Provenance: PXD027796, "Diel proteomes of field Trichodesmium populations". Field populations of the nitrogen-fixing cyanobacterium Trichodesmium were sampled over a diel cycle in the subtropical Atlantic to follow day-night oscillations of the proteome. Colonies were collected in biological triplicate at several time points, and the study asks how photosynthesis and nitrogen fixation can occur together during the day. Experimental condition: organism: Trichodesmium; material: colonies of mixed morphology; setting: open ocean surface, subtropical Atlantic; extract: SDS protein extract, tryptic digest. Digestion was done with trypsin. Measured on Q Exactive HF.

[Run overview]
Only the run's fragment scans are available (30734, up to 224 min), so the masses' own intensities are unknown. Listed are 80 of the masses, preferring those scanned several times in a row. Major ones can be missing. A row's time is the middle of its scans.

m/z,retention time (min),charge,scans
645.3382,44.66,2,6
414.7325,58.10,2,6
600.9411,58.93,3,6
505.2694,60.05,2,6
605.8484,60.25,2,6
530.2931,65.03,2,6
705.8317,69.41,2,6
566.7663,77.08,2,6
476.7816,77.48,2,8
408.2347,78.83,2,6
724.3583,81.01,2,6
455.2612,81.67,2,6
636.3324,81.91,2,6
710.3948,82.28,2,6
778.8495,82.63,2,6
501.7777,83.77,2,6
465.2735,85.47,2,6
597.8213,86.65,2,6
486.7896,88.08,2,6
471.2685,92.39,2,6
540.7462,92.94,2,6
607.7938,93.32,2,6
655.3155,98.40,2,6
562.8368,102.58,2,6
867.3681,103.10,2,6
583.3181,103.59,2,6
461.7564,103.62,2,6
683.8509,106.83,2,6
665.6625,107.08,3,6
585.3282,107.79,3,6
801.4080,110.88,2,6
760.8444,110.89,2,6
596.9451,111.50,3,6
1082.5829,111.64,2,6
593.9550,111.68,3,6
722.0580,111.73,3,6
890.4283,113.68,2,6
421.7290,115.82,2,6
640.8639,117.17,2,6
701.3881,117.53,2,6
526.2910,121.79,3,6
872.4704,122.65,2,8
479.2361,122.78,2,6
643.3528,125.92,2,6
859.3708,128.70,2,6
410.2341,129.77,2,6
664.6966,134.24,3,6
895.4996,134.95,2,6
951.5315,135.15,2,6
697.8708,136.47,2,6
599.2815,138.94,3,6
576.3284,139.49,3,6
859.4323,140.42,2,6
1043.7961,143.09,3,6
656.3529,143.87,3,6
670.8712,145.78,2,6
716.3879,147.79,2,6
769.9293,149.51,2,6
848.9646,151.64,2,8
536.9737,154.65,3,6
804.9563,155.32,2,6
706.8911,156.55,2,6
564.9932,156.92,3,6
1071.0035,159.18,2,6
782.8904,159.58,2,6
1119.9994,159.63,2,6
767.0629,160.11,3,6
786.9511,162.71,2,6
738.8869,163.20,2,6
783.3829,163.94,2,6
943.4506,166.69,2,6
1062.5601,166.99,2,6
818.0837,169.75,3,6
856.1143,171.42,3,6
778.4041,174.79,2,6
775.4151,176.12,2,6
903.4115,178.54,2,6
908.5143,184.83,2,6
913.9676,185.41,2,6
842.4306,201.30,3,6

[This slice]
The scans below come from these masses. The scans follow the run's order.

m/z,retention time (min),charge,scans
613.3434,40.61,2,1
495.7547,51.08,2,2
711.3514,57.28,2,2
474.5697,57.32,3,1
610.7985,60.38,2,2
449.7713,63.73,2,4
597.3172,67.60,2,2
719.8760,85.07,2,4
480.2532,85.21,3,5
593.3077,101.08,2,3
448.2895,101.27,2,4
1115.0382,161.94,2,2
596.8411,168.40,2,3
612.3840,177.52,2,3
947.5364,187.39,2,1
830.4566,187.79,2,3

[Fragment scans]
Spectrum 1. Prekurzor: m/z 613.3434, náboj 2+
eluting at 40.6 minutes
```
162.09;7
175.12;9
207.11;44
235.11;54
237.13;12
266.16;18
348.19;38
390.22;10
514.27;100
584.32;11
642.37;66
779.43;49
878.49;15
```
Best match: SFIVHKPNQR
Certainty: 99%
Not ruled out: -
Peak annotations: [(175.12, "y(1)"), (207.11, "a(2)"), (235.11, "b(2)"), (237.13, "int(VH)"), (266.16, "int(HK)"), (348.19, "b(3)"), (390.22, "y(6)^2+"), (514.27, "y(4)"), (584.32, "b(5)"), (642.37, "y(5)"), (779.43, "y(6)"), (878.49, "y(7)")]

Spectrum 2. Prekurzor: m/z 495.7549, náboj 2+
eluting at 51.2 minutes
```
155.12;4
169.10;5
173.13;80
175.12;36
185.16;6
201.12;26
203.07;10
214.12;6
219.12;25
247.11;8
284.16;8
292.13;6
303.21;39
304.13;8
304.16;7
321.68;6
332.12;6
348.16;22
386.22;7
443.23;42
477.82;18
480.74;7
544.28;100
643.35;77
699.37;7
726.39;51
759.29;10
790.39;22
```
Best match: SLM[Oxidation]VTGPNR
Certainty: 99%
Not ruled out: -
Peak annotations: [(173.13, "a(2)"), (175.12, "y(1)"), (201.12, "b(2)"), (219.12, "int(M[Oxidation]V-CO)"), (247.11, "int(M[Oxidation]V)"), (284.16, "b(3)-CH4SO"), (348.16, "b(3)"), (386.22, "y(3)"), (443.23, "y(4)"), (544.28, "y(5)"), (643.35, "y(6)"), (726.39, "y(7)-CH4SO"), (790.39, "y(7)")]

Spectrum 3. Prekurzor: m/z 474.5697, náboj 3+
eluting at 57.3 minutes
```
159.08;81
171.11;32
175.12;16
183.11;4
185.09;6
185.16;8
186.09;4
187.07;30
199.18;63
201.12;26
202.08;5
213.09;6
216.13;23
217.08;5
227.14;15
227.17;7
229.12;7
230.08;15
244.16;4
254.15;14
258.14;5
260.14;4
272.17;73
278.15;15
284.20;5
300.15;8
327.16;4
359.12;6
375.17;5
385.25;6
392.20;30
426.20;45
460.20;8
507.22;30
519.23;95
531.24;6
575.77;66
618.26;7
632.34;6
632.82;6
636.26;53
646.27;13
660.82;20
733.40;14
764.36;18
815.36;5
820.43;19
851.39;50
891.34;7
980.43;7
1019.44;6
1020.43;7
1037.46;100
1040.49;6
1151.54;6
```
Best match: TGLIGESKEDNMK
Certainty: 99%
Not ruled out: -
Peak annotations: [(159.08, "b(2)"), (171.11, "int(GL)"), (187.07, "int(GE)"), (199.18, "int(LI-CO)"), (202.08, "int(DN-CO)"), (216.13, "int(SK)"), (217.08, "int(ES)"), (227.17, "int(LI)"), (230.08, "int(DN)"), (244.16, "a(3)"), (254.15, "b(3)-H2O"), (258.14, "int(KE)"), (260.14, "y(2)-H2O"), (278.15, "y(2)"), (284.20, "int(GLI)"), (300.15, "int(IGE)"), (359.12, "int(EDN)"), (375.17, "y(3)-NH3"), (392.20, "y(3)"), (426.20, "y(7)^2+"), (460.20, "int(SKED)"), (507.22, "y(4)"), (519.23, "y(9)^2+"), (575.77, "y(10)^2+"), (618.26, "y(5)-H2O"), (636.26, "y(5)"), (660.82, "y(12)^2+"), (764.36, "y(6)"), (851.39, "y(7)"), (980.43, "y(8)"), (1019.44, "y(9)-H2O"), (1020.43, "y(9)-NH3"), (1037.46, "y(9)")]

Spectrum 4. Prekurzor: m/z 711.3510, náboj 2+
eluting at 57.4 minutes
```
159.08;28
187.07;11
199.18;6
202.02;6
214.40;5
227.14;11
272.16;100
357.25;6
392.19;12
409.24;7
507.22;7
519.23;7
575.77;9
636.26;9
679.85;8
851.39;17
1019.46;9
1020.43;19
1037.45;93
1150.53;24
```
The same neutral mass as scan 3, at another charge and at about the same time. Recurring here: that scan's b(2), y(3), y(4), y(5), y(7), y(9), y(9)^2+ and y(10)^2+.
Best match: TGLIGESKEDNMK
Certainty: 99%
Not ruled out: -
Peak annotations: [(159.08, "b(2)"), (187.07, "int(GE)"), (272.16, "b(3)"), (392.19, "y(3)"), (507.22, "y(4)"), (519.23, "y(9)^2+"), (575.77, "y(10)^2+"), (636.26, "y(5)"), (851.39, "y(7)"), (1020.43, "y(9)-NH3"), (1037.45, "y(9)"), (1150.53, "y(10)")]

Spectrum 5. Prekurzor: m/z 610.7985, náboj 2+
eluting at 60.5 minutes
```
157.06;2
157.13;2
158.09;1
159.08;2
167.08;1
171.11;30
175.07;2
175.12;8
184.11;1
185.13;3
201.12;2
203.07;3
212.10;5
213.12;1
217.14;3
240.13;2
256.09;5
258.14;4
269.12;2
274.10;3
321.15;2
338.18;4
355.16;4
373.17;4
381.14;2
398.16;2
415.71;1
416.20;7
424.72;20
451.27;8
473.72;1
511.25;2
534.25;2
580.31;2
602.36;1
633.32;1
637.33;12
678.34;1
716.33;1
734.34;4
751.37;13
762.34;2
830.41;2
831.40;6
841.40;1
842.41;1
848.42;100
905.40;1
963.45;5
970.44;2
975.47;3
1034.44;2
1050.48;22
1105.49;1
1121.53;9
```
Best match: VASDPNGELYR
Certainty: 99%
Not ruled out: -
Peak annotations: [(158.09, "y(1)-NH3"), (159.08, "int(AS)"), (171.11, "b(2)"), (175.07, "int(SD-CO)"), (175.12, "y(1)"), (184.11, "int(PN-CO)"), (203.07, "int(SD)"), (212.10, "int(PN)"), (240.13, "b(3)-H2O"), (256.09, "int(ASD-H2O)"), (258.14, "b(3)"), (269.12, "int(PNG)"), (274.10, "int(ASD)"), (321.15, "y(2)-NH3"), (338.18, "y(2)"), (355.16, "b(4)-H2O"), (373.17, "b(4)"), (398.16, "int(PNGE)"), (415.71, "y(7)-H2O^2+"), (416.20, "y(7)-NH3^2+"), (424.72, "y(7)^2+"), (451.27, "y(3)"), (473.72, "y(8)-NH3^2+"), (511.25, "int(PNGEL)"), (580.31, "y(4)"), (637.33, "y(5)"), (734.34, "y(6)-NH3"), (751.37, "y(6)"), (830.41, "y(7)-H2O"), (831.40, "y(7)-NH3"), (848.42, "y(7)"), (963.45, "y(8)"), (1050.48, "y(9)"), (1121.53, "y(10)")]

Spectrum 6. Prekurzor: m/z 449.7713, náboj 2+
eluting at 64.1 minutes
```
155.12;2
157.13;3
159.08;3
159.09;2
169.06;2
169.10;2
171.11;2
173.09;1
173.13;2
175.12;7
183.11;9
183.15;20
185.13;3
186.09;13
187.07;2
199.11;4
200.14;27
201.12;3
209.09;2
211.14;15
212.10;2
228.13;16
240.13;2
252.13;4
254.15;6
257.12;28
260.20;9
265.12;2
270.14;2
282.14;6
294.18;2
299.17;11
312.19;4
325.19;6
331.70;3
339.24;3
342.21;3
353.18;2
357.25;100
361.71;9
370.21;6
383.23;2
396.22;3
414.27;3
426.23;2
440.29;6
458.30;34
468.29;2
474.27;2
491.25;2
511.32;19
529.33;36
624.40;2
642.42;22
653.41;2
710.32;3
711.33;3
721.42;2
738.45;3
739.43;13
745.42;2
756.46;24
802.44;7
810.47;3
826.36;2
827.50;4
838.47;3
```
Best match: AANLATPIK
Certainty: 99%
Not ruled out: -
Peak annotations: [(157.13, "int(LA-CO)"), (171.11, "int(TP-CO)"), (173.09, "int(AT)"), (183.15, "int(PI-CO)"), (185.13, "int(LA)"), (186.09, "int(AN)"), (199.11, "int(TP)"), (200.14, "int(NL-CO)"), (211.14, "int(PI)"), (228.13, "int(NL)"), (252.13, "int(ATP-H2O)"), (257.12, "b(3)"), (260.20, "y(2)"), (270.14, "int(ATP)"), (294.18, "int(TPI-H2O)"), (299.17, "int(ANL)"), (312.19, "int(TPI)"), (339.24, "y(3)-H2O"), (342.21, "a(4)"), (353.18, "b(4)-NH3"), (357.25, "y(3)"), (370.21, "b(4)"), (440.29, "y(4)-H2O"), (458.30, "y(4)"), (511.32, "y(5)-H2O"), (529.33, "y(5)"), (624.40, "y(6)-H2O"), (642.42, "y(6)"), (738.45, "y(7)-H2O"), (739.43, "y(7)-NH3"), (756.46, "y(7)"), (810.47, "y(8)-NH3"), (827.50, "y(8)")]

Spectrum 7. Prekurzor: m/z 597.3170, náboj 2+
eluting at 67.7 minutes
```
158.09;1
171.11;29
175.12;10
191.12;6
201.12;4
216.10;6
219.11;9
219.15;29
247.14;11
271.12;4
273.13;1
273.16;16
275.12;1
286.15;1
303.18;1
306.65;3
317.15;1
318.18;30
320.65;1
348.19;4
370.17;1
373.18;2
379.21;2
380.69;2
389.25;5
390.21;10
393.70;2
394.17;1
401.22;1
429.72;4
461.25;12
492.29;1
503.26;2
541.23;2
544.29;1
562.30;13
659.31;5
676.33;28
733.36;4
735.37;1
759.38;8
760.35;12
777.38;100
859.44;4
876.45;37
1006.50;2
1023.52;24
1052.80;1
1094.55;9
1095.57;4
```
Best match: VAFVTNTASQR
Certainty: 99%
Not ruled out: -
Peak annotations: [(158.09, "y(1)-NH3"), (171.11, "b(2)"), (175.12, "y(1)"), (191.12, "int(AF-CO)"), (201.12, "int(VT)"), (216.10, "int(TN)"), (219.11, "int(AF)"), (219.15, "int(FV-CO)"), (247.14, "int(FV)"), (286.15, "y(2)-NH3"), (303.18, "y(2)"), (317.15, "int(TNT)"), (318.18, "b(3)"), (348.19, "int(FVT)"), (373.18, "y(3)-NH3"), (390.21, "y(3)"), (429.72, "y(8)-H2O^2+"), (461.25, "y(4)"), (503.26, "y(9)-H2O^2+"), (544.29, "y(5)-H2O"), (562.30, "y(5)"), (659.31, "y(6)-NH3"), (676.33, "y(6)"), (759.38, "y(7)-H2O"), (760.35, "y(7)-NH3"), (777.38, "y(7)"), (876.45, "y(8)"), (1006.50, "y(9)-NH3"), (1023.52, "y(9)"), (1094.55, "y(10)")]

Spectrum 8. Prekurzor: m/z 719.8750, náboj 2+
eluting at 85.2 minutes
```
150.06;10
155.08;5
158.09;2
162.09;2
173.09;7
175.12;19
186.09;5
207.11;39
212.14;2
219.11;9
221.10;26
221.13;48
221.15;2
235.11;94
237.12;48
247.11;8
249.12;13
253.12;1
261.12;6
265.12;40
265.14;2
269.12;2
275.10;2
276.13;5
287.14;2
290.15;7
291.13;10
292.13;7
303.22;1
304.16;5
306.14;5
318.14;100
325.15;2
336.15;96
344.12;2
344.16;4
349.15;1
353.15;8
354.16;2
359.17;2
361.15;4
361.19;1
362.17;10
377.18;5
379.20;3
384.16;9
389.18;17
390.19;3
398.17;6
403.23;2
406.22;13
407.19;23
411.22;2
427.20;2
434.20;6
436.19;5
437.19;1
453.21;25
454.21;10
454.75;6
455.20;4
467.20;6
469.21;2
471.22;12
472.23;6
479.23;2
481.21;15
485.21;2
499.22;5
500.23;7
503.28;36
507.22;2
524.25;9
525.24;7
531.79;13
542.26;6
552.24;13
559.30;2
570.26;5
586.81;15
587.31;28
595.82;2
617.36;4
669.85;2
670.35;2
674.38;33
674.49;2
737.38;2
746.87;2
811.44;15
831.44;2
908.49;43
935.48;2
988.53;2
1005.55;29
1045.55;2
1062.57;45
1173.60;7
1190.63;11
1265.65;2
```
Best match: TFQGPPHGITVER
Certainty: 99%
Not ruled out: -
Peak annotations: [(158.09, "y(1)-NH3"), (175.12, "y(1)"), (221.13, "a(2)"), (249.12, "b(2)"), (287.14, "y(2)-NH3"), (304.16, "y(2)"), (359.17, "b(3)-H2O"), (377.18, "b(3)"), (403.23, "y(3)"), (406.22, "y(7)^2+"), (434.20, "b(4)"), (454.75, "y(8)^2+"), (503.28, "y(9)^2+"), (531.79, "y(10)^2+"), (559.30, "b(11)-H2O^2+"), (586.81, "y(11)-H2O^2+"), (587.31, "y(11)-NH3^2+"), (595.82, "y(11)^2+"), (617.36, "y(5)"), (674.38, "y(6)"), (811.44, "y(7)"), (908.49, "y(8)"), (935.48, "b(9)"), (988.53, "y(9)-NH3"), (1005.55, "y(9)"), (1045.55, "y(10)-NH3"), (1062.57, "y(10)"), (1173.60, "y(11)-NH3"), (1190.63, "y(11)")]

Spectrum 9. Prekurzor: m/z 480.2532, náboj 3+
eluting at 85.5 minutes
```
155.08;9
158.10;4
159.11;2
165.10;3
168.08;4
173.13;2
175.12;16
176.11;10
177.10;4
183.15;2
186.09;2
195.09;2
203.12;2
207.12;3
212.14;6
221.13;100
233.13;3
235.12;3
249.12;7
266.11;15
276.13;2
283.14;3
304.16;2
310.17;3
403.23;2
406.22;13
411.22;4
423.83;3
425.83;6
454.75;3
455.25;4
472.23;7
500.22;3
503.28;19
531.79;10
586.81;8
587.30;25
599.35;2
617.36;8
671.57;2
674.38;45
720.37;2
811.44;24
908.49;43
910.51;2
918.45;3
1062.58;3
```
The same neutral mass as scan 8, in a different charge state and at about the same time. The peaks in common include that scan's y(6), y(7), y(7)^2+, y(8), y(8)^2+, y(9)^2+, y(10) and y(10)^2+.
Best match: TFQGPPHGITVER
Certainty: 99%
Not ruled out: -
Peak annotations: [(155.08, "int(GP)"), (158.10, "y(1)-NH3"), (175.12, "y(1)"), (186.09, "int(QG)"), (195.09, "int(HG)"), (207.12, "int(PH-CO)"), (221.13, "a(2)"), (235.12, "int(PH)"), (249.12, "b(2)"), (276.13, "int(FQ)"), (283.14, "int(QGP)"), (304.16, "y(2)"), (403.23, "y(3)"), (406.22, "y(7)^2+"), (454.75, "y(8)^2+"), (503.28, "y(9)^2+"), (531.79, "y(10)^2+"), (586.81, "y(11)-H2O^2+"), (587.30, "y(11)-NH3^2+"), (599.35, "y(5)-H2O"), (617.36, "y(5)"), (674.38, "y(6)"), (811.44, "y(7)"), (908.49, "y(8)"), (918.45, "b(9)-NH3"), (1062.58, "y(10)")]

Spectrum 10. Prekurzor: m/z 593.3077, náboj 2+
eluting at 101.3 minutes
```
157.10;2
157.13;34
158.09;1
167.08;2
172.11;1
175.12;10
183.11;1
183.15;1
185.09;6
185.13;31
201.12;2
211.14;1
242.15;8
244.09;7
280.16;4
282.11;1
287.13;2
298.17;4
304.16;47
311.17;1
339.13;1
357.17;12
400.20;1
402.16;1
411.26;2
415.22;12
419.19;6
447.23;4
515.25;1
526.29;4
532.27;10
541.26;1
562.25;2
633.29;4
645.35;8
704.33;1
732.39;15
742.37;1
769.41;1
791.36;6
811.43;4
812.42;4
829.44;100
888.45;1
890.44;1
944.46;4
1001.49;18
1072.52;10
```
Best match: LAGDPSILDER
Certainty: 99%
Not ruled out: -
Peak annotations: [(157.10, "int(PS-CO)"), (157.13, "a(2)"), (158.09, "y(1)-NH3"), (167.08, "int(PS-H2O)"), (175.12, "y(1)"), (183.11, "int(SI-H2O)"), (185.09, "int(PS)"), (185.13, "b(2)"), (201.12, "int(SI)"), (242.15, "b(3)"), (244.09, "int(AGD)"), (280.16, "int(PSI-H2O)"), (287.13, "y(2)-NH3"), (298.17, "int(PSI)"), (304.16, "y(2)"), (357.17, "b(4)"), (402.16, "y(3)-NH3"), (411.26, "int(PSIL)"), (415.22, "y(7)^2+"), (419.19, "y(3)"), (515.25, "y(4)-NH3"), (526.29, "int(PSILD)"), (532.27, "y(4)"), (541.26, "b(6)"), (645.35, "y(5)"), (732.39, "y(6)"), (811.43, "y(7)-H2O"), (812.42, "y(7)-NH3"), (829.44, "y(7)"), (944.46, "y(8)"), (1001.49, "y(9)"), (1072.52, "y(10)")]

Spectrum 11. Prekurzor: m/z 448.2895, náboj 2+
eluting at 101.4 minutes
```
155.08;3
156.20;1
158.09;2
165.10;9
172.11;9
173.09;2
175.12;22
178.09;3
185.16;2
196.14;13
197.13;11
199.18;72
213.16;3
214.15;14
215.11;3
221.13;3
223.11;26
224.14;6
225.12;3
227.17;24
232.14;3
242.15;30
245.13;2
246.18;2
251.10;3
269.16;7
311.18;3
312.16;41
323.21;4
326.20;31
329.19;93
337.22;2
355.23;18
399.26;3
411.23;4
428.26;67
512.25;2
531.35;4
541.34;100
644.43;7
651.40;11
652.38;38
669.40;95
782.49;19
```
Best match: ILQIVPGR
Certainty: 99%
Not ruled out: -
Peak annotations: [(155.08, "int(PG)"), (158.09, "y(1)-NH3"), (175.12, "y(1)"), (185.16, "int(IV-CO)"), (197.13, "int(VP)"), (199.18, "a(2)"), (213.16, "int(IV)"), (214.15, "int(LQ-CO)"), (215.11, "y(2)-NH3"), (227.17, "b(2)"), (232.14, "y(2)"), (242.15, "int(LQ)"), (311.18, "y(3)-H2O"), (312.16, "y(3)-NH3"), (329.19, "y(3)"), (337.22, "b(3)-H2O"), (355.23, "b(3)"), (411.23, "y(4)-NH3"), (428.26, "y(4)"), (541.34, "y(5)"), (652.38, "y(6)-NH3"), (669.40, "y(6)"), (782.49, "y(7)")]

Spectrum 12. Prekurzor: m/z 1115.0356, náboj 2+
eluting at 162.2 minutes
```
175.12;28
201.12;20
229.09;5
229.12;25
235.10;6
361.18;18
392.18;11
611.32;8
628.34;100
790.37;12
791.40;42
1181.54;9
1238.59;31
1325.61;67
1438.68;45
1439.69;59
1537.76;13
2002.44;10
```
Best match: DLYANNVLSGGTTMYPGIADR as its M+1 isotope
Certainty: 90%
Not ruled out: -
Peak annotations: [(175.12, "y(1)"), (201.12, "a(2)"), (229.12, "b(2)"), (235.10, "int(YA)"), (361.18, "y(3)"), (392.18, "b(3)"), (611.32, "y(6)-NH3"), (628.34, "y(6)"), (790.37, "b(7)"), (791.40, "y(7)"), (1181.54, "y(11)"), (1238.59, "y(12)"), (1325.61, "y(13)"), (1438.68, "y(14)"), (1439.69, "y(14) isotope"), (1537.76, "y(15)")]

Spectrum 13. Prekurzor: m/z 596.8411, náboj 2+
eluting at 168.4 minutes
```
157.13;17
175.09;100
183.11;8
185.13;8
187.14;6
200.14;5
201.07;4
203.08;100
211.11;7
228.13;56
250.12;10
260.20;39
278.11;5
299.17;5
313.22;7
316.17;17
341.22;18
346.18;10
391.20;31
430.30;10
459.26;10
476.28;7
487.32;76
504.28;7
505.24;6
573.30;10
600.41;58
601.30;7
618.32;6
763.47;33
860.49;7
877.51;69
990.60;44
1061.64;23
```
Best match: MALNYIGGILK
Certainty: 99%
Not ruled out: -
Peak annotations: [(157.13, "int(AL-CO)"), (175.09, "a(2)"), (185.13, "int(AL)"), (200.14, "int(LN-CO)"), (203.08, "b(2)"), (228.13, "int(LN)"), (250.12, "int(NY-CO)"), (260.20, "y(2)"), (278.11, "int(NY)"), (299.17, "int(ALN)"), (316.17, "b(3)"), (341.22, "int(IGGI)"), (391.20, "int(LNY)"), (430.30, "y(4)"), (487.32, "y(5)"), (504.28, "int(LNYI)"), (600.41, "y(6)"), (763.47, "y(7)"), (860.49, "y(8)-NH3"), (877.51, "y(8)"), (990.60, "y(9)"), (1061.64, "y(10)")]

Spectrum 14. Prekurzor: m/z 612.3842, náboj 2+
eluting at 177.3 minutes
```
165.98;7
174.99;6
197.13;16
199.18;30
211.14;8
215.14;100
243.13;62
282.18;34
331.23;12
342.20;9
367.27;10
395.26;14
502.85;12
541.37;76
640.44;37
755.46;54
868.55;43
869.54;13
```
Best match: EIIIDVPLAIK
Certainty: 99%
Not ruled out: -
Peak annotations: [(197.13, "int(VP)"), (211.14, "int(PL)"), (215.14, "a(2)"), (243.13, "b(2)"), (282.18, "int(PLA)"), (331.23, "y(3)"), (342.20, "int(IID)"), (395.26, "int(PLAI)"), (541.37, "y(5)"), (640.44, "y(6)"), (755.46, "y(7)"), (868.55, "y(8)")]

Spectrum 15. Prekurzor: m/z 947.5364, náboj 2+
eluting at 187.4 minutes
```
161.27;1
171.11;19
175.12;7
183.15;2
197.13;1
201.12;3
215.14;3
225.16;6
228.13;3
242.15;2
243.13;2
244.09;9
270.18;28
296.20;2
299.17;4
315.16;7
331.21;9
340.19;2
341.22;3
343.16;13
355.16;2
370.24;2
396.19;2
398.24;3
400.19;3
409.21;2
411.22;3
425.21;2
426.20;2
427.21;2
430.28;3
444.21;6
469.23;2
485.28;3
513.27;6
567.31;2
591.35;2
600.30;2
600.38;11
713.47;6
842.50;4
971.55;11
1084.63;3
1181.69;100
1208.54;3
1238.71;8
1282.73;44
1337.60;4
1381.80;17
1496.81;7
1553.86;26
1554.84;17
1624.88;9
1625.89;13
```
Best match: GIVAGDVTPIEEIGLVGVR
Certainty: 99%
Not ruled out: -
Peak annotations: [(171.11, "b(2)"), (175.12, "y(1)"), (201.12, "int(VT)"), (215.14, "int(IE-CO)"), (228.13, "int(VAG)"), (243.13, "int(IE)"), (244.09, "int(AGD)"), (270.18, "b(3)"), (331.21, "y(3)"), (340.19, "int(PIE)"), (341.22, "b(4)"), (343.16, "int(VAGD)"), (370.24, "a(5)"), (398.24, "b(5)"), (430.28, "y(4)"), (469.23, "int(PIEE)"), (513.27, "b(6)"), (591.35, "y(11)^2+"), (600.38, "y(6)"), (713.47, "y(7)"), (842.50, "y(8)"), (971.55, "y(9)"), (1084.63, "y(10)"), (1181.69, "y(11)"), (1282.73, "y(12)"), (1381.80, "y(13)"), (1496.81, "y(14)"), (1553.86, "y(15)"), (1624.88, "y(16)"), (1625.89, "y(16) isotope")]

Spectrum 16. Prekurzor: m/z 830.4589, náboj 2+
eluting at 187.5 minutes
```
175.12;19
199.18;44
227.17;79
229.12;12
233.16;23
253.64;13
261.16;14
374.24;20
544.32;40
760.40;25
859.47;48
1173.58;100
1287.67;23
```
Best match: IIFLGQEVTD[Methyl]GLANR
Certainty: 20%
Not ruled out: IIFLGQEVTDGLANR[Methyl], 10%
Peak annotations, assuming the first: [(175.12, "y(1)"), (199.18, "a(2)"), (227.17, "b(2)"), (229.12, "int(EV)"), (233.16, "int(IF-CO)"), (261.16, "int(IF)"), (374.24, "b(3)"), (760.40, "y(7)"), (859.47, "y(8)"), (1173.58, "y(11)")]

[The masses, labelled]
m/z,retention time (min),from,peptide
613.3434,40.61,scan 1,SFIVHKPNQR
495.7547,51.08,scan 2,SLM[Oxidation]VTGPNR
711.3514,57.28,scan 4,TGLIGESKEDNMK
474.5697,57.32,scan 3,TGLIGESKEDNMK
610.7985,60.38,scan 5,VASDPNGELYR
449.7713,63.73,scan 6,AANLATPIK
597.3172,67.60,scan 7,VAFVTNTASQR
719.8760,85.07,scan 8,TFQGPPHGITVER
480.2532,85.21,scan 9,TFQGPPHGITVER
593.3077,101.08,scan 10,LAGDPSILDER
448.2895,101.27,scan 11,ILQIVPGR
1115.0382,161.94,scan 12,DLYANNVLSGGTTMYPGIADR as its M+1 isotope
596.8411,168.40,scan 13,MALNYIGGILK
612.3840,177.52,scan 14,EIIIDVPLAIK
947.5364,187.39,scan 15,GIVAGDVTPIEEIGLVGVR
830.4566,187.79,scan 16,IIFLGQEVTD[Methyl]GLANR (only a guess)